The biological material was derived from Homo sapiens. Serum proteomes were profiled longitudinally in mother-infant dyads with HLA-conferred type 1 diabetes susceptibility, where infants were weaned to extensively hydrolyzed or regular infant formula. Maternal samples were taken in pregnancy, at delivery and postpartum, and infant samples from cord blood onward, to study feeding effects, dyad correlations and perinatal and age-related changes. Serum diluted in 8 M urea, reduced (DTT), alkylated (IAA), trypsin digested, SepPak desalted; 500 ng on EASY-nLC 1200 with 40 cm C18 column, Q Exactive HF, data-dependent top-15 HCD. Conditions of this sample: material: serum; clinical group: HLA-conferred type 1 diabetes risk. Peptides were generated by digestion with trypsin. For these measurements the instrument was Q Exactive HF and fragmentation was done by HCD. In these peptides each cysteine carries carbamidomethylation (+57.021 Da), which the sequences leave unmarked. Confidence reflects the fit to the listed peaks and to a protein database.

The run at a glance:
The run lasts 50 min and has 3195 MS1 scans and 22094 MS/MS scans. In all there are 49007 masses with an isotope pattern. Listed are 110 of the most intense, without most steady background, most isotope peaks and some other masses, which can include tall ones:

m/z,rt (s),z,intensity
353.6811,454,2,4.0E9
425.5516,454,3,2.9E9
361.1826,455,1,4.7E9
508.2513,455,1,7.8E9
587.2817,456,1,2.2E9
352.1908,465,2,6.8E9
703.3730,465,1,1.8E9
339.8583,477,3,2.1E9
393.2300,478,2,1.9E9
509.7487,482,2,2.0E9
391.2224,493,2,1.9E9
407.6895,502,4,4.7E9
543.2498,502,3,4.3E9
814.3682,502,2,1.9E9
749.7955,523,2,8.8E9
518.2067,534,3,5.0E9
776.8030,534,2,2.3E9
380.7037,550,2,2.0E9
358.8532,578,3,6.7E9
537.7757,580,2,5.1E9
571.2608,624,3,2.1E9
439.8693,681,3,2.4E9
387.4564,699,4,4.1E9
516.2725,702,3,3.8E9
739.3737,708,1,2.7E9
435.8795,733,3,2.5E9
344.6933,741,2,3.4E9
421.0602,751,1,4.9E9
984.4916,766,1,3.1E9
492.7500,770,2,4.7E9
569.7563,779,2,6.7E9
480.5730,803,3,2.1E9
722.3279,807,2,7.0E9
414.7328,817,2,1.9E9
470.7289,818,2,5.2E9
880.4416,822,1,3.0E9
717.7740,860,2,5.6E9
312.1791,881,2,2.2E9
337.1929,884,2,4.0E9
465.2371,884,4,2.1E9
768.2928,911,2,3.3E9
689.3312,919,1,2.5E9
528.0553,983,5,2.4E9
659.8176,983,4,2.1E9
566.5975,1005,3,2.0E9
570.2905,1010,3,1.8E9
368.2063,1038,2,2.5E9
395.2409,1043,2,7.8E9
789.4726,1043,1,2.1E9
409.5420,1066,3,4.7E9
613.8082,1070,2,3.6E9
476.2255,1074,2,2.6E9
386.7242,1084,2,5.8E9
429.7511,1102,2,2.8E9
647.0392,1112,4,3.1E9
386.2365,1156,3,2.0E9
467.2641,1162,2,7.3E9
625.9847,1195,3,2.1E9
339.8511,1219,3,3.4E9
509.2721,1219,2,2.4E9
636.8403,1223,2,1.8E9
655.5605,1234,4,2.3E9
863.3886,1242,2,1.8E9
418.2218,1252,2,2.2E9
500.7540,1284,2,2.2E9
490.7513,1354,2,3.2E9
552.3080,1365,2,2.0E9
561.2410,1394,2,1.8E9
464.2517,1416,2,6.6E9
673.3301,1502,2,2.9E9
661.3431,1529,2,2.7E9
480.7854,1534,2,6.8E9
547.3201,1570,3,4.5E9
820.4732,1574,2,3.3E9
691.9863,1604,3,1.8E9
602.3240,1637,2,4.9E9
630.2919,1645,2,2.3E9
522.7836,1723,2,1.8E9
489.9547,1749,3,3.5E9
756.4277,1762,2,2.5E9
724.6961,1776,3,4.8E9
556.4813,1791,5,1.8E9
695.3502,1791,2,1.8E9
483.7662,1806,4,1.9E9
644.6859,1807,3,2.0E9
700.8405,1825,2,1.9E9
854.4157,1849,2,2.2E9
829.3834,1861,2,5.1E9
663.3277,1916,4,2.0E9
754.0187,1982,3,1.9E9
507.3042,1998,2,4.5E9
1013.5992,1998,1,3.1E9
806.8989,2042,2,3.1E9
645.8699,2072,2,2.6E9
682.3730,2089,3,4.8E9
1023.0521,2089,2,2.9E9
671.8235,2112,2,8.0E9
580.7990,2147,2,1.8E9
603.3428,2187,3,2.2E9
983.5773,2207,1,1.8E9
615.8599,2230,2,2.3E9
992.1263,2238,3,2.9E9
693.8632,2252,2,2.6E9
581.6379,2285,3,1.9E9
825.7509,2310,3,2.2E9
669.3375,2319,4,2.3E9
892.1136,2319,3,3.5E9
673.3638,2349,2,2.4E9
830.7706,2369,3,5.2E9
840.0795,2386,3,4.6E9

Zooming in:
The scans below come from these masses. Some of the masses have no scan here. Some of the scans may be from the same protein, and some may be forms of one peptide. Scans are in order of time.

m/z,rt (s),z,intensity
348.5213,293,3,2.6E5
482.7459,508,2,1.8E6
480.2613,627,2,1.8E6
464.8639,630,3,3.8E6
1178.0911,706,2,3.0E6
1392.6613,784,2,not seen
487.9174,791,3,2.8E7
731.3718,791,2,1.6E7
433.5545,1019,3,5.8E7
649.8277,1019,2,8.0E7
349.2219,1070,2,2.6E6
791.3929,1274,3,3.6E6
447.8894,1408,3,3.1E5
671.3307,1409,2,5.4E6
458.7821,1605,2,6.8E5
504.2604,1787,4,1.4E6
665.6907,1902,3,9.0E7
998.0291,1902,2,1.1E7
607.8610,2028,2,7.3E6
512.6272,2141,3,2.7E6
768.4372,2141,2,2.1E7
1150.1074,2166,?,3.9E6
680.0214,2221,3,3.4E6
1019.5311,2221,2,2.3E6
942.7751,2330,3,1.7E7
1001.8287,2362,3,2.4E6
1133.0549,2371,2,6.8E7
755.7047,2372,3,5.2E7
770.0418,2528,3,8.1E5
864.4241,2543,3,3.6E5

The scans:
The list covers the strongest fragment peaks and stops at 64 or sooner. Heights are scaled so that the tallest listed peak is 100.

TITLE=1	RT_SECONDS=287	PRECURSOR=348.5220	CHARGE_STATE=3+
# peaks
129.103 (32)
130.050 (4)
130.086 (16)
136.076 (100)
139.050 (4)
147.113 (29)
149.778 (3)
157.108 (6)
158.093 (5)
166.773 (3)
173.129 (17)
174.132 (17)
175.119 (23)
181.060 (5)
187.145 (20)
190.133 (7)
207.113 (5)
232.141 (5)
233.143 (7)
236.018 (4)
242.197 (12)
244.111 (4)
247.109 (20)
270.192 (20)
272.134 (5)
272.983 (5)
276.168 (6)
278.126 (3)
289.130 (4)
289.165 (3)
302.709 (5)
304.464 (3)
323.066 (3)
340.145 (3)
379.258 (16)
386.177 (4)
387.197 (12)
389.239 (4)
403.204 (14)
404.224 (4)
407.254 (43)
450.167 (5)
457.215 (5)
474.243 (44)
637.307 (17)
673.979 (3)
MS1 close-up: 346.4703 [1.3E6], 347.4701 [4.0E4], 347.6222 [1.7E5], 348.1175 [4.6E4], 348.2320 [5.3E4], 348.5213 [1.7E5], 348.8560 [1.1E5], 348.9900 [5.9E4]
Peaks accounted for:
y1	175.119
y2	289.165
y3	403.204
y4	474.243
y5	637.307
b2	270.192
b3	407.254
y1-H2O	157.108
y1-NH3	158.093
y2-NH3	272.134
y3-NH3	386.177
y4-NH3	457.215
b3-H2O	389.239
a2	242.197
a3	379.258
immonium Y	136.076
Peptide candidates: {"RLHYANNR": "confident"}

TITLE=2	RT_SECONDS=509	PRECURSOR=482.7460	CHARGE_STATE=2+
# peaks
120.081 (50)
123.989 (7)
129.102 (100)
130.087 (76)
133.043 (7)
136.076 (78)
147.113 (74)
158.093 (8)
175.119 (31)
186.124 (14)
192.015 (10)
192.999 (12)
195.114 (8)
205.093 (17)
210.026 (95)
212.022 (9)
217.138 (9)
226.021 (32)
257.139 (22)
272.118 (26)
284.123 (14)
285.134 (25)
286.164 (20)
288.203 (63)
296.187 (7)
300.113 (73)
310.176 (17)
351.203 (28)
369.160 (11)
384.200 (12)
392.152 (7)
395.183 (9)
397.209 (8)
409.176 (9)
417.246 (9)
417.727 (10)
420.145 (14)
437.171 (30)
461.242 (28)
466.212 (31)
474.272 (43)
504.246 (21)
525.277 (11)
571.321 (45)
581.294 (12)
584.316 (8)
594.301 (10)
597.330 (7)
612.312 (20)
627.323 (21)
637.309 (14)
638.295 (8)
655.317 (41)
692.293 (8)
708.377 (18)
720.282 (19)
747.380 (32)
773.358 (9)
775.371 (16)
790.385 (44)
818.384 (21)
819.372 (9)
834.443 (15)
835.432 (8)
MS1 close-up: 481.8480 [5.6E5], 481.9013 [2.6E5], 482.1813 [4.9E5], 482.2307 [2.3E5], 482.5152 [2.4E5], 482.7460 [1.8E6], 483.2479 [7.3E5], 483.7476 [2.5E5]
Peaks accounted for:
y1	147.113
y2	310.176
y3	397.209
y5	581.294
y7	834.443
y7 2+	417.727
b3	384.200
b6	655.317
b7	818.384
y1-H2O	129.102
y1-NH3	130.087
b6-H2O	637.309
b6-NH3	638.295
a6	627.323
a7	790.385
int. PRPSS	525.277
immonium Y	136.076
Peptide candidates: {"[Carbamyl]-SPRPSSYK": "probable"}

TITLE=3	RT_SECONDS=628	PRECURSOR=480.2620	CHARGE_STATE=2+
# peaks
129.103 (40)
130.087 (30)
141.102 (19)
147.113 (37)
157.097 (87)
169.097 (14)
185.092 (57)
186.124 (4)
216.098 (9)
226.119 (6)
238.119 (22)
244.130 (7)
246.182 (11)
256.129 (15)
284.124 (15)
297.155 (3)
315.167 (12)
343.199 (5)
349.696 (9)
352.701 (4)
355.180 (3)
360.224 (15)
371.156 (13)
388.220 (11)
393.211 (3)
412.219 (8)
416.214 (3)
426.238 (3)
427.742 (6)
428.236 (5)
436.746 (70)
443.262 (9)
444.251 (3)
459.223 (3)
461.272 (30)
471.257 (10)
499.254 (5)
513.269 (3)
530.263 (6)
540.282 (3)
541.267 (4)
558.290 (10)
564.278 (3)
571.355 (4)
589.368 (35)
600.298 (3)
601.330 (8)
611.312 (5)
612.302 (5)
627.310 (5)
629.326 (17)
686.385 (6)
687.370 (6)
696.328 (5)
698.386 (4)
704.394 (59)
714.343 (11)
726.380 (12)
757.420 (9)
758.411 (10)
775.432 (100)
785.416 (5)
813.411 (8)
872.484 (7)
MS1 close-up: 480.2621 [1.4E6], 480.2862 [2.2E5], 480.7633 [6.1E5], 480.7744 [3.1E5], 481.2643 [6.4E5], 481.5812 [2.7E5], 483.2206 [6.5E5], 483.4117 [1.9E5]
Peaks accounted for:
y1	147.113
y2	246.182
y3	360.224
y4	461.272
y5	589.368
y6	704.394
y6 2+	352.701
y7	775.432
y7 2+	388.220
y8	872.484
y8 2+	436.746
b2	185.092
b3	256.129
b4	371.156
b5	499.254
b6	600.298
b7	714.343
b8	813.411
y1-H2O	129.103
y1-NH3	130.087
y3-NH3	343.199
y4-H2O	443.262
y4-NH3	444.251
y5-H2O	571.355
y6-H2O	686.385
y6-NH3	687.370
y7-H2O	757.420
y7-NH3	758.411
y8-H2O 2+	427.742
y8-NH3 2+	428.236
b3-H2O	238.119
b7-H2O	696.328
a2	157.097
a8	785.416
parent-H2O 2+	471.257
int. PA-CO	141.102
int. PA	169.097
int. TN	216.098
int. DK	244.130
int. PAD	284.124
int. ADK	315.167
int. PADK	412.219
int. ADKT	416.214
int. DKTN	459.223
int. PADKT	513.269
int. PADKTN	627.310
Peptide candidates: {"SPADKTNVK": "confident"}

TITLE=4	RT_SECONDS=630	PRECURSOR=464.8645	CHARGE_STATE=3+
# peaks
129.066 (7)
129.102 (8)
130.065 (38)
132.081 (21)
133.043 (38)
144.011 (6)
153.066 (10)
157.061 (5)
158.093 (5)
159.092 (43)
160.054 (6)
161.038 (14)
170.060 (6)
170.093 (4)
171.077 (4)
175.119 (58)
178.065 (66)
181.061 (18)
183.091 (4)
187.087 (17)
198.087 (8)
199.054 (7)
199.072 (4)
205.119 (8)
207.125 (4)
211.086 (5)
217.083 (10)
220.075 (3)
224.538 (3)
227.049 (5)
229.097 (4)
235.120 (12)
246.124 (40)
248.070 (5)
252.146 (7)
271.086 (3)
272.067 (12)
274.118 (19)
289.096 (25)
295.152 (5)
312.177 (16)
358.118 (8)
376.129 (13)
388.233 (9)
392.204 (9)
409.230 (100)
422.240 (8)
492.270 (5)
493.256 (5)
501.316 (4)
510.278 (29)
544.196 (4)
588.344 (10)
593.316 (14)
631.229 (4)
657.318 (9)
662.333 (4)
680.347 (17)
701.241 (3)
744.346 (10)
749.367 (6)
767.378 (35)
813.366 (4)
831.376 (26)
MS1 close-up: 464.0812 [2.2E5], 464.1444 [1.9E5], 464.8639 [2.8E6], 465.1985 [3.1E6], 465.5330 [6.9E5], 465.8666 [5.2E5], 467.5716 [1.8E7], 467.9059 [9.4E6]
Peaks accounted for:
y1	175.119
y2	312.177
y3	409.230
y3 2+	205.119
y4	510.278
y5	657.318
y6	744.346
y7	831.376
b2	289.096
b3	376.129
y1-NH3	158.093
y2-NH3	295.152
y3-NH3	392.204
y4-H2O	492.270
y4-NH3	493.256
y5-CH4SO	593.316
y6-CH4SO	680.347
y7-CH4SO	767.378
y7-H2O	813.366
b2-H2O	271.086
b2-NH3	272.067
b3-H2O	358.118
b4-H2O	544.196
b5-H2O	631.229
a1	133.043
int. PH-CO	207.125
int. PH	235.120
int. SW-CO	246.124
int. SW	274.118
immonium W	159.092
Peptide candidates: {"CQSWSSM[Oxidation]TPHR": "confident"}

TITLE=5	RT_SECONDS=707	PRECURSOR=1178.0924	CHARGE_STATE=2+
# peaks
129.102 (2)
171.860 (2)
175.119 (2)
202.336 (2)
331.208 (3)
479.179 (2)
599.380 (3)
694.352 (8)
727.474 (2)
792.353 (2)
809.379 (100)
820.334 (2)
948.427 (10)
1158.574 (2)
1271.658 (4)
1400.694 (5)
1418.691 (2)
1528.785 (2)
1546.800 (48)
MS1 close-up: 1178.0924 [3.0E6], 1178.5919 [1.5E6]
Peaks accounted for: none made
Peptide candidates: none found

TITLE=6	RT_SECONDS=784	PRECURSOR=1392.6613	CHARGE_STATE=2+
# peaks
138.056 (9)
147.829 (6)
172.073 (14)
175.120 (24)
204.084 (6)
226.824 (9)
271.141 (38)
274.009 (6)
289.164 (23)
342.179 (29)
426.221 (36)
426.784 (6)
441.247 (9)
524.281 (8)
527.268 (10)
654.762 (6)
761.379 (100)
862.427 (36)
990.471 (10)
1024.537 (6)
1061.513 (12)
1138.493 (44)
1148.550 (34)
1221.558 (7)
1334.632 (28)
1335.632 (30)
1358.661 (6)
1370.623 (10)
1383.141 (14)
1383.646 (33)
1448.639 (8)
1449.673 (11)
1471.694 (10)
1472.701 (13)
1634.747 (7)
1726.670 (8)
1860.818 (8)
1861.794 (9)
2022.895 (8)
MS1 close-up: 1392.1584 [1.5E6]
Peaks accounted for:
y1	175.120
y2	289.164
y3	426.221
y4	527.268
y6	761.379
y7	862.427
y8	990.471
y9	1061.513
y10	1148.550
y11	1334.632
y12	1471.694
y15	1860.818
b2	172.073
b3	271.141
b4	342.179
b5	441.247
b15	1634.747
b6-H2O	524.281
parent-NH3 2+	1383.141
y11 13C	1335.632
parent-NH3 2+ 13C	1383.646
y12 13C	1472.701
Peptide candidates: {"GNVAVTVSGHTCQHWSAQTPHTHNR at M+2": "confident"}

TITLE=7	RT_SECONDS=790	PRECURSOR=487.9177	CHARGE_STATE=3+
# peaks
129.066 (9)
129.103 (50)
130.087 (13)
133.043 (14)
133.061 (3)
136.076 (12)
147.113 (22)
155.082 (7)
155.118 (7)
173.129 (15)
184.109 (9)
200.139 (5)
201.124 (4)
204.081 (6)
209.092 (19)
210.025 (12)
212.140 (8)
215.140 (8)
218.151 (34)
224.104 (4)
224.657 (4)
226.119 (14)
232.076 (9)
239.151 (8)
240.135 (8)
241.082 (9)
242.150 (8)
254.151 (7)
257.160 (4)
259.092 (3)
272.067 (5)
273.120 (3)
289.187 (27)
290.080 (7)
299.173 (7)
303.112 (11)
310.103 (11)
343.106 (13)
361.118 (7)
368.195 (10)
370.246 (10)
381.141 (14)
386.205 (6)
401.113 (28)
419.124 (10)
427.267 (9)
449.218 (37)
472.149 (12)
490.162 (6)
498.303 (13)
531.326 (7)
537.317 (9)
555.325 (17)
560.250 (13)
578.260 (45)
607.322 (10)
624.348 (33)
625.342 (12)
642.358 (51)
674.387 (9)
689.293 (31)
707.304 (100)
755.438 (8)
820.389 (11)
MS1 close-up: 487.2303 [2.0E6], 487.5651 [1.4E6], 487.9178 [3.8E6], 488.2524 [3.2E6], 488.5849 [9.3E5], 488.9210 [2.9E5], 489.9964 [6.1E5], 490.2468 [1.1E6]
Peaks accounted for:
y1	147.113
y2	218.151
y3	289.187
y4	449.218
y5	578.260
y6	707.304
y7	820.389
b2	257.160
b3	370.246
b4	427.267
b5	498.303
b6	555.325
b7	642.358
b8	755.438
y1-H2O	129.103
y1-NH3	130.087
y2-H2O	200.139
y2-NH3	201.124
y5-H2O	560.250
y6-H2O	689.293
b2-H2O	239.151
b2-NH3	240.135
b6-H2O	537.317
b7-H2O	624.348
int. GA	129.066
int. CA-CO	204.081
int. CA	232.076
int. EE-H2O	241.082
int. QL	242.150
int. EE	259.092
int. GAGS	273.120
int. EC	290.080
int. QLG	299.173
int. CAA	303.112
int. ECA-H2O	343.106
int. ECA	361.118
int. EEC-H2O	401.113
int. EEC	419.124
int. EECA	490.162
immonium C(cam)	133.043
Peptide candidates: {"KQLGAGSIEECAAK": "confident"}

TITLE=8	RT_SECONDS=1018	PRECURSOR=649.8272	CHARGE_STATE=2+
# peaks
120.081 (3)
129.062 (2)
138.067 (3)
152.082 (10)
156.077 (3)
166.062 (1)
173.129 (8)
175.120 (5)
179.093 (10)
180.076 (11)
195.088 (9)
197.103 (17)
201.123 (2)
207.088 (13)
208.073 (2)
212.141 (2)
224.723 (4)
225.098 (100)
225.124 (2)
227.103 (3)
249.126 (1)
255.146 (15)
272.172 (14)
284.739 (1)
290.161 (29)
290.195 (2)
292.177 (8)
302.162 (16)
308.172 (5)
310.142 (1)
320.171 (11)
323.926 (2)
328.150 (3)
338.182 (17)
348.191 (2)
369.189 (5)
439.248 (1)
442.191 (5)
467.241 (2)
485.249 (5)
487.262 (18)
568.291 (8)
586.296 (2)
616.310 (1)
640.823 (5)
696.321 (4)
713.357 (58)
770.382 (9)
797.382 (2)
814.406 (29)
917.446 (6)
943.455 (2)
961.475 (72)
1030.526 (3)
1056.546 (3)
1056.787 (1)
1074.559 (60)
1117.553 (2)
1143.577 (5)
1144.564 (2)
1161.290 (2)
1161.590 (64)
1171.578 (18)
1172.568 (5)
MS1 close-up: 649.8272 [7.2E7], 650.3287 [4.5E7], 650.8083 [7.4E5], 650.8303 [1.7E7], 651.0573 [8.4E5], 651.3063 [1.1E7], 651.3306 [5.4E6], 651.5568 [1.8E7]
Peaks accounted for:
y1	175.120
y2	272.172
y4	487.262
y5	616.310
y6	713.357
y7	814.406
y8	961.475
y9	1074.559
y10	1161.590
b2	225.098
b3	338.182
b4	485.249
b5	586.296
y2-NH3	255.146
y3-NH3	369.189
y7-NH3	797.382
y8-H2O	943.455
y9-H2O	1056.546
y10-H2O	1143.577
y10-NH3	1144.564
b2-H2O	207.088
b3-H2O	320.171
b4-H2O	467.241
b5-H2O	568.291
a2	197.103
parent-H2O 2+	640.823
int. SI-CO	173.129
int. SI	201.123
int. PE	227.103
int. TPE-H2O	310.142
int. TPE	328.150
int. SIF	348.191
int. PETN	442.191
immonium F	120.081
Peptide candidates: {"HSIFTPETNPR": "confident"}

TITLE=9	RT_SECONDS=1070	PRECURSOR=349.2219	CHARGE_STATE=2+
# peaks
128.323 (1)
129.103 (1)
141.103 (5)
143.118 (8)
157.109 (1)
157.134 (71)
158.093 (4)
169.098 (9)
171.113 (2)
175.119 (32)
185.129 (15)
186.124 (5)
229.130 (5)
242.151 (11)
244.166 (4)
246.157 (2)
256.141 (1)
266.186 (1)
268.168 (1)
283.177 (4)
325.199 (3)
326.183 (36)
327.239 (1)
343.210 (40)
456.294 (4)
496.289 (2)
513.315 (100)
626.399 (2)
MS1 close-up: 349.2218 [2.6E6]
Peaks accounted for:
y1	175.119
y2	246.157
y3	343.210
y4	456.294
y5	513.315
y6	626.399
b2	185.129
b3	242.151
y1-H2O	157.109
y1-NH3	158.093
y2-NH3	229.130
y3-H2O	325.199
y3-NH3	326.183
y5-NH3	496.289
a2	157.134
int. PA-CO	141.103
int. LG-CO	143.118
int. PA	169.098
int. LG	171.113
int. GIP	268.168
Peptide candidates: {"ALGIPAR": "confident"}

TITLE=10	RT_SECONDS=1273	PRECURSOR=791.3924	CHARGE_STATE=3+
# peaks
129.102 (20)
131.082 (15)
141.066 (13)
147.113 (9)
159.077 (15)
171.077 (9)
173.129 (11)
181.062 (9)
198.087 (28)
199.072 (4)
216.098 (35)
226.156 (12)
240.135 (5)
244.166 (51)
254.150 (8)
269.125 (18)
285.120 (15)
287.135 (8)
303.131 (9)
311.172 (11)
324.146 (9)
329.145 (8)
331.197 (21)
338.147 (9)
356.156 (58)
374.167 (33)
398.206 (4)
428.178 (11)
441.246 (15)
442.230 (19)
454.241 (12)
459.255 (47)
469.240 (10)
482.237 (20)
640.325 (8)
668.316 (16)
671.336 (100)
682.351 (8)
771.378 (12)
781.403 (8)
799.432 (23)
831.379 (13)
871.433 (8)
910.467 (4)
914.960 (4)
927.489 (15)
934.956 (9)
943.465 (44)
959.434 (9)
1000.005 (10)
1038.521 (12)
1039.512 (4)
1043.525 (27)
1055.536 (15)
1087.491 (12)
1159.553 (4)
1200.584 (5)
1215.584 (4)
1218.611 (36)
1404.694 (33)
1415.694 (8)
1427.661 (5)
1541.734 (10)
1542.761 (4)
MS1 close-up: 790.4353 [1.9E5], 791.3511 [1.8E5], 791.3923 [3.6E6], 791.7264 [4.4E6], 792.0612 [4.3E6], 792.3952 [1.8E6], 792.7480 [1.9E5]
Peaks accounted for:
y1	147.113
y2	244.166
y3	331.197
y4	459.255
y6	671.336
y7	799.432
y8	927.489
y9	1055.536
y10	1218.611
y11	1404.694
y12	1541.734
y12 2+	771.378
y14 2+	871.433
y15 2+	914.960
y16 2+	943.465
y17 2+	1000.005
y18 2+	1043.525
b2	159.077
b3	287.135
b4	374.167
y1-H2O	129.102
y2-H2O	226.156
y4-H2O	441.246
y4-NH3	442.230
y8-NH3	910.467
y9-NH3	1038.521
y16-NH3 2+	934.956
b2-H2O	141.066
b3-H2O	269.125
b4-H2O	356.156
b5-H2O	469.240
b13-H2O	1427.661
a2	131.082
int. SQ-H2O	198.087
int. SQ	216.098
int. SQS-H2O	285.120
int. SQS	303.131
int. HW	324.146
int. PDQS	428.178
Peptide candidates: {"ASQSIGSSLHWYQQKPDQSPK": "confident"}

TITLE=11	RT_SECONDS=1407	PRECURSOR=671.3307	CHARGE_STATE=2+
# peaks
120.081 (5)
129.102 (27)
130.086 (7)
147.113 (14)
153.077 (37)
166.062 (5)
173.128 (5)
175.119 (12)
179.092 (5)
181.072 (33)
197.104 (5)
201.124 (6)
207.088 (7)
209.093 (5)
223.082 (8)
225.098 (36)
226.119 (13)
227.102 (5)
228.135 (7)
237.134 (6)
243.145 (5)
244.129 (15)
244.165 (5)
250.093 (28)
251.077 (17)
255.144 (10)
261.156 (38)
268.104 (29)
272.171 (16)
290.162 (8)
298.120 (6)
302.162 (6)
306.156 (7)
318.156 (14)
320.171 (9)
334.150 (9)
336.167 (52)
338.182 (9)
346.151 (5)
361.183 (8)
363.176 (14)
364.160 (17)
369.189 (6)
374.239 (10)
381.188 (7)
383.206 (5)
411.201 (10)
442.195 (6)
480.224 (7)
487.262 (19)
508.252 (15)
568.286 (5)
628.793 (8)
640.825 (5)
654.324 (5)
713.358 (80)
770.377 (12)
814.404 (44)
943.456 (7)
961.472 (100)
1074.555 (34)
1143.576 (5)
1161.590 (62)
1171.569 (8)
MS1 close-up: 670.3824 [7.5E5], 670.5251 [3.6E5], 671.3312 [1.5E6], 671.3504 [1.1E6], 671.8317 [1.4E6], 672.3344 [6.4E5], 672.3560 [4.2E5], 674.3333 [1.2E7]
Against scan 8, the neutral mass is about 43.01 Da heavier. Shared peaks include scan 8's y1, y2, y4, y6, y7, y8, y9 and y10. Shifted by that mass: scan 8's b2 to 268.104, b3 to 381.188.
Peaks accounted for:
y1	175.119
y2	272.171
y4	487.262
y6	713.358
y7	814.404
y8	961.472
y9	1074.555
y10	1161.590
b1	181.072
b2	268.104
b3	381.188
y2-NH3	255.144
y3-NH3	369.189
y8-H2O	943.456
y10-H2O	1143.576
b2-H2O	250.093
b3-H2O	363.176
a1	153.077
int. SI-CO	173.128
int. SI	201.124
int. PE-H2O	209.093
int. PE	227.102
int. PETN	442.195
immonium F	120.081
Peptide candidates: {"[Carbamyl]-HSIFTPETNPR": "probable"}

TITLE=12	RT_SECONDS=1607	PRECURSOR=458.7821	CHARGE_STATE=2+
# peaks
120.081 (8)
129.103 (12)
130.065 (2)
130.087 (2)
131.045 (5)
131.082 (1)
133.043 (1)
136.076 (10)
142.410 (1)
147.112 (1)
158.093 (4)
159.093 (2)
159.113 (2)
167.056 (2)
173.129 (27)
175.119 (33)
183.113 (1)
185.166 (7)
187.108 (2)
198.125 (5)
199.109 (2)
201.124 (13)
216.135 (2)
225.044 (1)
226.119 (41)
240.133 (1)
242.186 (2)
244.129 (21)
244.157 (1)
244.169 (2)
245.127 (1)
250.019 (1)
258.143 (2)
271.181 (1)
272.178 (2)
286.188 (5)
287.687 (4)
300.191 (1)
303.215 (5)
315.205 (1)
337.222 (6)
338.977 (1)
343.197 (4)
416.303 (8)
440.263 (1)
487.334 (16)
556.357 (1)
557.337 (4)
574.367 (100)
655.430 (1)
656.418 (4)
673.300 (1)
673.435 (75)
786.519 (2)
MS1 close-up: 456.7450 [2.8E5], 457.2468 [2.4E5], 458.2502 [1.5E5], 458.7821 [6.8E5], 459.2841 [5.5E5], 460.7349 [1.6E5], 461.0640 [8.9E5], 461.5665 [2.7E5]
Peaks accounted for:
y1	175.119
y2	303.215
y4	487.334
y4 2+	244.169
y5	574.367
y5 2+	287.687
y6	673.435
y6 2+	337.222
y7	786.519
b1	131.045
b2	244.129
b3	343.197
y1-NH3	158.093
y2-NH3	286.188
y5-H2O	556.357
y5-NH3	557.337
y6-H2O	655.430
b2-H2O	226.119
a2	216.135
a3	315.205
int. VS-CO	159.113
int. VS	187.108
int. VSA-H2O	240.133
int. LK	242.186
int. VSA	258.143
int. IVS	300.191
Peptide candidates: {"[Carbamyl]-SIVSALKR": "probable"}

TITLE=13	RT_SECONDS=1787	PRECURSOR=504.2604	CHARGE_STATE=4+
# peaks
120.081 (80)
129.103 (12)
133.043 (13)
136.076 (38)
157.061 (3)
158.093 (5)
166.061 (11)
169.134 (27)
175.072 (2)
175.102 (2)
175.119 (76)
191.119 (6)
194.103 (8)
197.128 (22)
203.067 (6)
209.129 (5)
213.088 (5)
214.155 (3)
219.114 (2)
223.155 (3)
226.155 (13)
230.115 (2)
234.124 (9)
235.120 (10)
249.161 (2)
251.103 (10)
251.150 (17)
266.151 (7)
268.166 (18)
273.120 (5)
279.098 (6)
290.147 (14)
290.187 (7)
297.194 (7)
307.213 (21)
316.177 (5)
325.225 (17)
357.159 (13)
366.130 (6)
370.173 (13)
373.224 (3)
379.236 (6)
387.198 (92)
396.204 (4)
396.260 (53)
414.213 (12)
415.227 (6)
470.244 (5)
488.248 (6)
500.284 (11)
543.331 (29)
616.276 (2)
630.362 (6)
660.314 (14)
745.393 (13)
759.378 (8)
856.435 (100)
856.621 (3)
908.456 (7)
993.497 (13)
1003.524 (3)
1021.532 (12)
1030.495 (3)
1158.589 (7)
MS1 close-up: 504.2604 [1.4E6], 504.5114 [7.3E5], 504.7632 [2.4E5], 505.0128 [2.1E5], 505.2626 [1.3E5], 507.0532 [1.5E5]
Peaks accounted for:
y1	175.119
y2	290.147
y3	387.198
y3 2+	194.103
y4	500.284
y5	660.314
y6	759.378
y7	856.435
y8	993.497
b2	226.155
b3	325.225
b4	396.260
b5	543.331
b6	630.362
b7	745.393
b8	908.456
b9	1021.532
b10	1158.589
y1-NH3	158.093
y2-NH3	273.120
y3-NH3	370.173
y8-H2O 2+	488.248
b2-NH3	209.129
b3-H2O	307.213
b4-NH3	379.236
b9-H2O	1003.524
int. PV-CO	169.134
int. SD-CO	175.072
int. AF-CO	191.119
int. PV	197.128
int. SD	203.067
int. PD	213.088
int. AF	219.114
int. IH-CO	223.155
int. HP	235.120
int. DY-CO	251.103
int. IH	251.150
int. PVA	268.166
int. DY	279.098
int. PVC	357.159
int. SDY	366.130
int. YIH	414.213
int. PVCL	470.244
immonium F	120.081
immonium C(cam)	133.043
immonium Y	136.076
Peptide candidates: {"KPVAFSDYIHPVCLPDR": "confident"}

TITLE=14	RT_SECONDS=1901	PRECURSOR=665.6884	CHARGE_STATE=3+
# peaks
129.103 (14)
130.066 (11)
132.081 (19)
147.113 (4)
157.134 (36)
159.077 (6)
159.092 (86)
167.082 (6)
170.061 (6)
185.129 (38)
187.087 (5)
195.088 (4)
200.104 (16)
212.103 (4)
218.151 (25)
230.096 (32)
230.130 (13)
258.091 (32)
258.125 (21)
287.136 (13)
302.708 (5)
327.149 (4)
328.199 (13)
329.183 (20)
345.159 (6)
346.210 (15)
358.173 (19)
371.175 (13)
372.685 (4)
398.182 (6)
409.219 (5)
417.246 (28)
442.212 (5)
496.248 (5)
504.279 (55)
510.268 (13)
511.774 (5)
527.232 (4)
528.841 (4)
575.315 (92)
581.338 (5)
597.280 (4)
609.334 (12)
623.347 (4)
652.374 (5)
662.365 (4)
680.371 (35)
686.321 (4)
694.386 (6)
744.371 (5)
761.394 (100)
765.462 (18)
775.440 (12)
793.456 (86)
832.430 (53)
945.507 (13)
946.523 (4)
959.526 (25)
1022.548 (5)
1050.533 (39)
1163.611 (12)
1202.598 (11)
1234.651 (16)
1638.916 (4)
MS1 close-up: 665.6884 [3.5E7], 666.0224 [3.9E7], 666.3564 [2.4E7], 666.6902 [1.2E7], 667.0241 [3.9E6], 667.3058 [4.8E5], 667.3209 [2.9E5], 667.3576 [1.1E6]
Peaks accounted for:
y1	147.113
y2	218.151
y3	346.210
y4	417.246
y5	504.279
y6	575.315
y7	761.394
y8	832.430
y9	945.507
y11	1202.598
b2	185.129
b6	623.347
b7	680.371
b8	793.456
b10	1050.533
b11	1163.611
b12	1234.651
y1-H2O	129.103
y3-H2O	328.199
y3-NH3	329.183
y7-NH3	744.371
y7-NH3 2+	372.685
b7-H2O	662.365
b8-H2O	775.440
a2	157.134
a7	652.374
a8	765.462
a10	1022.548
int. AS	159.077
int. HG	195.088
int. AQ	200.104
int. PC-CO	230.096
int. AW-CO	230.130
int. PC	258.091
int. AW	258.125
int. SAQ	287.136
int. CLA	345.159
int. ASAQ	358.173
int. LPC	371.175
int. THGL	409.219
int. PCLA	442.212
immonium W	159.092
Peptide candidates: {"LAVTTHGLPCLAWASAQAK": "confident"}

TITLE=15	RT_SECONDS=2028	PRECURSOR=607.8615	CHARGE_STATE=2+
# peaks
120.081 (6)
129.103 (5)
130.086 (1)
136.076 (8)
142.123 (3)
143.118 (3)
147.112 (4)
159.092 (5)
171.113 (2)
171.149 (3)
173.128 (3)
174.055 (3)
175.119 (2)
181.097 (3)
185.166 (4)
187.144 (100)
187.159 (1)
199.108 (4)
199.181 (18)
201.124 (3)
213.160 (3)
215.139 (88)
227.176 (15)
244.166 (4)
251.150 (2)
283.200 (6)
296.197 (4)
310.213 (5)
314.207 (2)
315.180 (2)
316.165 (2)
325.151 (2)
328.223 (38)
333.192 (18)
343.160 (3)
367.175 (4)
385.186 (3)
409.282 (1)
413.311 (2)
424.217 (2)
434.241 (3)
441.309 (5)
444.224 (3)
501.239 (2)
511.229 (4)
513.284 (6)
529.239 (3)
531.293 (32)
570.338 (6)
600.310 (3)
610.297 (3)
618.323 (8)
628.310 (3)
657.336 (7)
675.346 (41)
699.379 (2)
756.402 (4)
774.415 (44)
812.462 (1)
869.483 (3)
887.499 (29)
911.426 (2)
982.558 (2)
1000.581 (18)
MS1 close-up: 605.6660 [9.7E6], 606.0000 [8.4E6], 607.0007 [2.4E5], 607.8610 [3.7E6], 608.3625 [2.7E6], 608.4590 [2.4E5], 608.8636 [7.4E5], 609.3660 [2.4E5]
Peaks accounted for:
y1	147.112
y2	333.192
y3	434.241
y4	531.293
y5	618.323
y6	675.346
y7	774.415
y8	887.499
y9	1000.581
b2	215.139
b3	328.223
b4	441.309
y1-H2O	129.103
y1-NH3	130.086
y2-H2O	315.180
y2-NH3	316.165
y4-H2O	513.284
y5-H2O	600.310
y6-H2O	657.336
y7-H2O	756.402
y8-H2O	869.483
b3-H2O	310.213
a2	187.144
a4	413.311
int. PT-CO	171.113
int. PT-H2O	181.097
int. LV-CO	185.166
int. PT	199.108
int. LL-CO	199.181
int. LV	213.160
int. LL	227.176
int. GSPT	343.160
int. PTW-H2O	367.175
int. PTW	385.186
immonium W	159.092
Peptide candidates: {"TLLLVGSPTWK": "confident"}

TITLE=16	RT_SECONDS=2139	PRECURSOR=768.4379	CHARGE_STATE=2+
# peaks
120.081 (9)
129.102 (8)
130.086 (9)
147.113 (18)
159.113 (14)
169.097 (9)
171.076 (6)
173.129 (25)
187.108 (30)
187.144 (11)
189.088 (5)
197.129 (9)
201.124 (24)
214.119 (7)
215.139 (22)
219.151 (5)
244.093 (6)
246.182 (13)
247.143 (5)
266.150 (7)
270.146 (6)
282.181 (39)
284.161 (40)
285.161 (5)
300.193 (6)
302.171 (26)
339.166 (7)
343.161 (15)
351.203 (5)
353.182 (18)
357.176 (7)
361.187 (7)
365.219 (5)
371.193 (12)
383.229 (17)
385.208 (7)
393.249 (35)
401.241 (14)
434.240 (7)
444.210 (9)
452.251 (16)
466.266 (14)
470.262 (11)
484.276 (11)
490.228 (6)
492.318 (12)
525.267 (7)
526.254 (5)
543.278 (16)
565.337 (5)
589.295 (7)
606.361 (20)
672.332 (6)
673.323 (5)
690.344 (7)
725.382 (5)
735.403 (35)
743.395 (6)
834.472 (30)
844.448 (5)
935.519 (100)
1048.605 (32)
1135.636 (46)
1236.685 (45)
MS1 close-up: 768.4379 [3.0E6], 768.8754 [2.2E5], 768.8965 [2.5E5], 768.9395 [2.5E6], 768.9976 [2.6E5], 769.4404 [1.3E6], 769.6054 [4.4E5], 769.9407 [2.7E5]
Peaks accounted for:
y1	147.113
y2	246.182
y3	393.249
y4	492.318
y5	606.361
y6	735.403
y7	834.472
y8	935.519
y9	1048.605
y10	1135.636
y11	1236.685
b2	187.108
b3	300.193
b4	401.241
y1-H2O	129.102
y1-NH3	130.086
b2-H2O	169.097
b3-H2O	282.181
b4-H2O	383.229
b5-H2O	470.262
a2	159.113
int. TS-H2O	171.076
int. SI-CO	173.129
int. IT-CO	187.144
int. TS	189.088
int. IT-H2O	197.129
int. SI	201.124
int. NV	214.119
int. IT	215.139
int. VF-CO	219.151
int. EN	244.093
int. VF	247.143
int. SIT-H2O	284.161
int. SIT	302.171
int. VEN	343.161
int. NVF	361.187
int. TVEN	444.210
int. ENVF	490.228
immonium F	120.081
Peptide candidates: {"VSITSITVENVFVK": "confident"}

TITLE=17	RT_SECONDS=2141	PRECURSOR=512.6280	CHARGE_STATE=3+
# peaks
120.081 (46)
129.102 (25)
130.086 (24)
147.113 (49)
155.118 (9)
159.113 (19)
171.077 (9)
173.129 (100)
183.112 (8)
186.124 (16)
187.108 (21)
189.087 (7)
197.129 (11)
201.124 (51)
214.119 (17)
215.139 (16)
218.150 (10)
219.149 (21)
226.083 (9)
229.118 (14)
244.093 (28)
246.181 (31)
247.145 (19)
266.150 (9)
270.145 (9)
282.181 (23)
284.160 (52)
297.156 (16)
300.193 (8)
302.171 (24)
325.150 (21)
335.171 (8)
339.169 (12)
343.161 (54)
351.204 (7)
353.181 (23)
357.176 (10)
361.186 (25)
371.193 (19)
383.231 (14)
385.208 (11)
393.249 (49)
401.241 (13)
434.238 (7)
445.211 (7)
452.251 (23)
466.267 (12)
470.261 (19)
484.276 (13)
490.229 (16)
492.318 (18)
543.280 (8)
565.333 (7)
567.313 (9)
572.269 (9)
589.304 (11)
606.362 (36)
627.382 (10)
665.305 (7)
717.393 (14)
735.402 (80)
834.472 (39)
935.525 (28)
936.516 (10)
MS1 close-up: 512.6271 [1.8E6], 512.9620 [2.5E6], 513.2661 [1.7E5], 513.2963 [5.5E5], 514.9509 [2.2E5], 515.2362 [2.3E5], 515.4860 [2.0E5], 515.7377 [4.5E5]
Same neutral mass as scan 16, at another charge and at about the same time. The peaks in common include that scan's y1, y2, y3, y4, y5, y6, y7 and y8.
Peaks accounted for:
y1	147.113
y2	246.181
y3	393.249
y3 2+	197.129
y4	492.318
y5	606.362
y6	735.402
y7	834.472
y8	935.525
b2	187.108
b3	300.193
b4	401.241
y1-H2O	129.102
y1-NH3	130.086
y6-H2O	717.393
b3-H2O	282.181
b4-H2O	383.231
b5-H2O	470.261
a2	159.113
int. TS-H2O	171.077
int. SI-CO	173.129
int. SI-H2O	183.112
int. NV-CO	186.124
int. TS	189.087
int. SI	201.124
int. NV	214.119
int. IT	215.139
int. VF-CO	219.149
int. EN-H2O	226.083
int. VE	229.118
int. EN	244.093
int. VF	247.145
int. SIT-H2O	284.160
int. SIT	302.171
int. VEN-H2O	325.150
int. VEN	343.161
int. NVF	361.186
int. ENVF	490.229
immonium F	120.081
Peptide candidates: {"VSITSITVENVFVK": "confident"}

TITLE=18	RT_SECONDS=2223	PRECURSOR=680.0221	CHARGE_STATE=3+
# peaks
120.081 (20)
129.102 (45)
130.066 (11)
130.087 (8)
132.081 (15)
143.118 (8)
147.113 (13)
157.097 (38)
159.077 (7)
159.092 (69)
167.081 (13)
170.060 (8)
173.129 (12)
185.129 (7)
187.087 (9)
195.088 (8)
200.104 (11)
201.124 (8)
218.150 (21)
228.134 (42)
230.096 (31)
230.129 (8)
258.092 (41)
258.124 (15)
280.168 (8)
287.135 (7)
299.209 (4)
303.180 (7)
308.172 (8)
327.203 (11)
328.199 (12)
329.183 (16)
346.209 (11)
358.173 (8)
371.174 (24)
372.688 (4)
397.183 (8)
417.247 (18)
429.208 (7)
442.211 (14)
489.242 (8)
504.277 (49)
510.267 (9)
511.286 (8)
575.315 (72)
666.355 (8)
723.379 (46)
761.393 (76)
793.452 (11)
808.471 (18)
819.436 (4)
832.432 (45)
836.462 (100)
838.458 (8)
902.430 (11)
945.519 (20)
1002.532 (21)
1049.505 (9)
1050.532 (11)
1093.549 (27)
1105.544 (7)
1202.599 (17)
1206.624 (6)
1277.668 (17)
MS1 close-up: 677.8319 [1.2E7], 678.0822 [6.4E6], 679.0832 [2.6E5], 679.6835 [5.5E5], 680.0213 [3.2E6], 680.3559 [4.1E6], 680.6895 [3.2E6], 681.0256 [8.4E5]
Compared with scan 14, this peptide measures about 43.00 Da heavier. Recurring here: that scan's y3, y4, y5, y6, y7, y8, y9 and y11. Shifted by that mass: scan 14's b2 to 228.134, b6 to 666.355, b7 to 723.379, b8 to 836.462, b10 to 1093.549.
Peaks accounted for:
y1	147.113
y2	218.150
y3	346.209
y4	417.247
y5	504.277
y6	575.315
y7	761.393
y8	832.432
y9	945.519
y10	1105.544
y11	1202.599
b1	157.097
b2	228.134
b3	327.203
b6	666.355
b7	723.379
b8	836.462
b10	1093.549
b11	1206.624
b12	1277.668
y1-NH3	130.087
y2-NH3	201.124
y3-H2O	328.199
y3-NH3	329.183
y7-NH3 2+	372.688
b5-H2O	511.286
a1	129.102
a3	299.209
a8	808.471
int. AS	159.077
int. LA	185.129
int. HG	195.088
int. AQ	200.104
int. PC-CO	230.096
int. AW-CO	230.129
int. PC	258.092
int. AW	258.124
int. SAQ	287.135
int. HGL	308.172
int. ASAQ	358.173
int. LPC	371.174
int. TTHG	397.183
int. PCLA	442.211
immonium W	159.092
Peptide candidates: {"[Carbamyl]-LAVTTHGLPCLAWASAQAK": "probable"}

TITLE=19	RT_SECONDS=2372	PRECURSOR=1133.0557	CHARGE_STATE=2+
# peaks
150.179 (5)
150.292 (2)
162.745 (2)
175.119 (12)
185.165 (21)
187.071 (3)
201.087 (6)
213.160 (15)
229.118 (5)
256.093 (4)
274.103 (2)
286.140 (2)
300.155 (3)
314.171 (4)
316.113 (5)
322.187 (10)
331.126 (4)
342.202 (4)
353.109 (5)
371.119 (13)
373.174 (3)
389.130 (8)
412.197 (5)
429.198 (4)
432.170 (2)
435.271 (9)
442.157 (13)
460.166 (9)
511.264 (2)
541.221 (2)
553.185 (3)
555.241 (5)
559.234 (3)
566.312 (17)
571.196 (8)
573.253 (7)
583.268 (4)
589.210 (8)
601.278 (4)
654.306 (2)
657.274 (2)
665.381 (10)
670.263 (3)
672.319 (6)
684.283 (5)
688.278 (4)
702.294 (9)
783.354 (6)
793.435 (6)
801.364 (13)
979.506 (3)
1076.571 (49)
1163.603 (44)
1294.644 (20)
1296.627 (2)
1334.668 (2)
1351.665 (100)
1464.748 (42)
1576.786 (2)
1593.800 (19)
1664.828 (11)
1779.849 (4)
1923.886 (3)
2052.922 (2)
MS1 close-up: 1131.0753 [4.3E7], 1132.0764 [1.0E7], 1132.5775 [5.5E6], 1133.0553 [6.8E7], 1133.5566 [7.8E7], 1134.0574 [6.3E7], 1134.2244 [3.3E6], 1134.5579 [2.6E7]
Peaks accounted for:
y1	175.119
y2	322.187
y3	435.271
y4	566.312
y5	665.381
y6	793.435
y8	1076.571
y9	1163.603
y10	1294.644
y11	1351.665
y12	1464.748
y13	1593.800
y14	1664.828
y15	1779.849
b2	213.160
b3	342.202
b6	601.278
b7	672.319
b8	801.364
b6-H2O	583.268
b7-H2O	654.306
b8-H2O	783.354
a2	185.165
int. EG	187.071
int. AE	201.087
int. VE	229.118
int. EGS-H2O	256.093
int. EGS	274.103
int. VEG	286.140
int. EIG	300.155
int. AEI	314.171
int. DAE	316.113
int. GSDA	331.126
int. VEGS	373.174
int. EGSD	389.130
int. PWQ	412.197
int. DAEI	429.198
int. PWQV	511.264
Peptide candidates: {"IVEGSDAEIGMSPWQVMLFR": "confident"}

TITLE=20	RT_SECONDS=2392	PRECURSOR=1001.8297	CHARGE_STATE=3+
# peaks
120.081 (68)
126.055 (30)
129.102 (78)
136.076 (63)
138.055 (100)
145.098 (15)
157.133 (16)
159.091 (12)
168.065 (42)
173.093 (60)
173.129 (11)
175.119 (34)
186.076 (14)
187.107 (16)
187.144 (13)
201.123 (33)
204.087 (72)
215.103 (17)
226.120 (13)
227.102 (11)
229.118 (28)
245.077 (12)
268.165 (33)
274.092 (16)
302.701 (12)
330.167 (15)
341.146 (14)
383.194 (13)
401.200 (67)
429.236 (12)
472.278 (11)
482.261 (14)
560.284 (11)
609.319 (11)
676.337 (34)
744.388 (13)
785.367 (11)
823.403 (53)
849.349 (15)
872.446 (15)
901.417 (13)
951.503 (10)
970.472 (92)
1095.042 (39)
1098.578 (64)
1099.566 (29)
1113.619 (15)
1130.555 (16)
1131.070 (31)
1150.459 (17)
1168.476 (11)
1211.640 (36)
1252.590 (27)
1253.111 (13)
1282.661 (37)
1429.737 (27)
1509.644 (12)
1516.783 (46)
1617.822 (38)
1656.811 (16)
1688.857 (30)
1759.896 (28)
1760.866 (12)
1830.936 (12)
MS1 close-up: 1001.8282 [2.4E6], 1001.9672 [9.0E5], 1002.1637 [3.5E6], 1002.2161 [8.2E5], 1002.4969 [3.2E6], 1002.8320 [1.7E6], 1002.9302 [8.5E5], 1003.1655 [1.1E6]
Peaks accounted for:
y1	175.119
y6	676.337
y7	823.403
y8	970.472
y9	1098.578
y10	1211.640
y11	1282.661
y12	1429.737
y13	1516.783
y14	1617.822
y15	1688.857
y16	1759.896
y17	1830.936
y18 2+	951.503
y21 2+	1095.042
y22 2+	1130.555
y24 2+	1252.590
b2	173.093
b4	401.200
b3-H2O	268.165
b4-H2O	383.194
b5-H2O	482.261
a2	145.098
int. DV-CO	187.107
int. LD-CO	201.123
int. DV	215.103
int. LD	229.118
int. DE	245.077
immonium F	120.081
Peptide candidates: {"ATLDVDEAGTEAAAATSFAIKFFSAQTNR": "confident"}

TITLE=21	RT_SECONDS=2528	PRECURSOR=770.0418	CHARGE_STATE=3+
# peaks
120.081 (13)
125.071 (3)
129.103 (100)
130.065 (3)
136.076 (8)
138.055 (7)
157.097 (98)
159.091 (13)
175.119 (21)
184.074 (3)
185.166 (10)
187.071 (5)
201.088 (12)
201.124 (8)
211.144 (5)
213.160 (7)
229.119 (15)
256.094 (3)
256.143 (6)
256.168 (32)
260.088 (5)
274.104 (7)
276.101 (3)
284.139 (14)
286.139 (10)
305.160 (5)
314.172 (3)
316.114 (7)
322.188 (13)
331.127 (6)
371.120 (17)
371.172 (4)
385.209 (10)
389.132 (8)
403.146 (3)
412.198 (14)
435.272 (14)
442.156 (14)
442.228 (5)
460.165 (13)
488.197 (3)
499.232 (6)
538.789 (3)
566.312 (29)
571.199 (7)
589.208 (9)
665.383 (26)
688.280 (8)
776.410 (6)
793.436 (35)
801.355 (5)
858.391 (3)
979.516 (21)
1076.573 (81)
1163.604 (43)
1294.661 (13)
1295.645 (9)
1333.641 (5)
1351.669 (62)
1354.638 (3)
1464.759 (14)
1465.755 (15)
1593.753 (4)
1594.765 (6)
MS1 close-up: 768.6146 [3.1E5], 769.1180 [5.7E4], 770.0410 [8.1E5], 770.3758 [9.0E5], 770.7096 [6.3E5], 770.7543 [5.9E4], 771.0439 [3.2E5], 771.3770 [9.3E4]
Compared with scan 19, this peptide measures about 43.01 Da heavier. Shared peaks include scan 19's y3, y4, y5, y6, y8, y9, y11 and y12. Moved by the same mass: scan 19's b2 to 256.168, b3 to 385.209.
Peaks accounted for:
y1	175.119
y2	322.188
y3	435.272
y4	566.312
y5	665.383
y6	793.436
y7	979.516
y8	1076.573
y8 2+	538.789
y9	1163.604
y11	1351.669
y12	1464.759
b1	157.097
b2	256.168
b3	385.209
b4	442.228
y2-NH3	305.160
y6-NH3	776.410
y11-H2O	1333.641
a1	129.103
int. EG	187.071
int. AE	201.088
int. VE-CO	201.124
int. VE	229.119
int. EGS-H2O	256.094
int. PW-CO	256.143
int. GSD	260.088
int. EGS	274.104
int. GMS	276.101
int. PW	284.139
int. VEG	286.139
int. AEI	314.172
int. DAE	316.114
int. GSDA	331.127
int. SPW	371.172
int. EGSD	389.132
int. SDAE	403.146
int. PWQ	412.198
int. SPWQ	499.232
immonium F	120.081
immonium W	159.091
y12 13C	1465.755
Peptide candidates: {"[Carbamyl]-IVEGSDAEIGMSPWQVMLFR": "probable"}

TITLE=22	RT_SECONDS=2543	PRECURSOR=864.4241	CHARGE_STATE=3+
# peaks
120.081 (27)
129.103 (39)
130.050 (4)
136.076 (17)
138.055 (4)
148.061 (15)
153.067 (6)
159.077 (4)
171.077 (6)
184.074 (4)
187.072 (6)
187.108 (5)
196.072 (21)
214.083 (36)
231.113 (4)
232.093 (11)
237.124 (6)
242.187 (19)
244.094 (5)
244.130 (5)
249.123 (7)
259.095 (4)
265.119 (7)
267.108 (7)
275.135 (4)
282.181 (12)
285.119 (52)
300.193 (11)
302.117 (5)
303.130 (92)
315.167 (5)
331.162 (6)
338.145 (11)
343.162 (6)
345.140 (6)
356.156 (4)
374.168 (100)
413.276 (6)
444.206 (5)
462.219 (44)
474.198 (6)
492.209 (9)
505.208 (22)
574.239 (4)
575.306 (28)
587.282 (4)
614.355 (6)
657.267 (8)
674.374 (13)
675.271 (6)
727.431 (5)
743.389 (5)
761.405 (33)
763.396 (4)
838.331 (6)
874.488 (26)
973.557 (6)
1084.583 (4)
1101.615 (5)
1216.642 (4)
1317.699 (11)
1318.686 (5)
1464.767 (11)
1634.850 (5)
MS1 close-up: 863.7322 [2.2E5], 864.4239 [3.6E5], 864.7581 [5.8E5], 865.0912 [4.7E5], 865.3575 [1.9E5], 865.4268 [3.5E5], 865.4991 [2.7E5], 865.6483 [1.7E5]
Peaks accounted for:
y1	148.061
y4	462.219
y5	575.306
y6	674.374
y7	761.405
y8	874.488
y9	973.557
y10	1101.615
y11	1216.642
y12	1317.699
y13	1464.767
b2	232.093
b3	303.130
b4	374.168
b5	505.208
y1-H2O	130.050
y2-H2O	259.095
y4-H2O	444.206
y7-H2O	743.389
y10-NH3	1084.583
b2-H2O	214.083
b3-H2O	285.119
b4-H2O	356.156
b7-H2O	675.271
a3	275.135
int. TG	159.077
int. GE	187.072
int. SV	187.108
int. FT-H2O	231.113
int. TY-CO	237.124
int. LK	242.187
int. DQ	244.094
int. TAA	244.130
int. FT	249.123
int. TY	265.119
int. VLS-H2O	282.181
int. VLS	300.193
int. KGE	315.167
int. DQV	343.162
int. TDQ	345.140
int. LSVL	413.276
int. FTDQ	492.209
immonium F	120.081
immonium Y	136.076
Peptide candidates: {"[Carbamyl]-STAAMSTYTGIFTDQVLSVLKGEE": "probable"}

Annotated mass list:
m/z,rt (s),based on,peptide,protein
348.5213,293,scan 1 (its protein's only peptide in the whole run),RLHYANNR,ENPP2 (rests on one peptide)
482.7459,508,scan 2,[Carbamyl]-SPRPSSYK,PLG
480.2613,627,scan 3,SPADKTNVK,HBA1 (or a close relative)
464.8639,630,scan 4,CQSWSSM[Oxidation]TPHR,PLG (or a close relative)
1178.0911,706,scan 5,no label,-
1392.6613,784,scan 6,GNVAVTVSGHTCQHWSAQTPHTHNR at M+2,PLG
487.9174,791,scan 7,KQLGAGSIEECAAK,PLG
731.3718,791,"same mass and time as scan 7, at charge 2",KQLGAGSIEECAAK,PLG
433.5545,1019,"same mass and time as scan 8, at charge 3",HSIFTPETNPR,PLG
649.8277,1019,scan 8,HSIFTPETNPR,PLG
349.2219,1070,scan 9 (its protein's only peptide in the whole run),ALGIPAR,TGM4 (rests on one peptide)
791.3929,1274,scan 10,ASQSIGSSLHWYQQKPDQSPK,IGKV6D-21 (or a close relative)
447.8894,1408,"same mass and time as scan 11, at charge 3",[Carbamyl]-HSIFTPETNPR,PLG
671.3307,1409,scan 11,[Carbamyl]-HSIFTPETNPR,PLG
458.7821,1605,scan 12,[Carbamyl]-SIVSALKR,C5
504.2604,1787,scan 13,KPVAFSDYIHPVCLPDR,F2
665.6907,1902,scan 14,LAVTTHGLPCLAWASAQAK,F2
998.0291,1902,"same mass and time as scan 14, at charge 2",LAVTTHGLPCLAWASAQAK,F2
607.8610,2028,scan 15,TLLLVGSPTWK,GPLD1
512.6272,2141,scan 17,VSITSITVENVFVK,C5
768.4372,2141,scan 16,VSITSITVENVFVK,C5
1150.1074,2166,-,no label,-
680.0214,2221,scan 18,[Carbamyl]-LAVTTHGLPCLAWASAQAK,F2
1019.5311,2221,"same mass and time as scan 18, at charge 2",[Carbamyl]-LAVTTHGLPCLAWASAQAK,F2
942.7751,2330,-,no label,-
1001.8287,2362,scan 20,ATLDVDEAGTEAAAATSFAIKFFSAQTNR,SERPINA4
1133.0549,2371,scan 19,IVEGSDAEIGMSPWQVMLFR,F2
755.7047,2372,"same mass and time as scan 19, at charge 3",IVEGSDAEIGMSPWQVMLFR,F2
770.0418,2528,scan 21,[Carbamyl]-IVEGSDAEIGMSPWQVMLFR,F2
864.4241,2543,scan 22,[Carbamyl]-STAAMSTYTGIFTDQVLSVLKGEE,APOC2

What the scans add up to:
- Scans 2, 4, 6, 7, 8 and 11: 5 peptides of Plasminogen (PLG, P00747). These scans cover residues 39-52, 285-309, 398-408, 513-523 and 627-634 of its 810 residues. 1 of the peptides could also come from a close relative.
- Scans 12, 16 and 17: 2 peptides of Complement C5 (C5, P01031). These scans cover residues 1207-1214 and 1563-1576 of its 1676 residues.
- Scans 13, 14, 18, 19 and 21: 3 peptides of Prothrombin (F2, P00734). These scans cover residues 225-243, 364-383 and 470-486 of its 622 residues.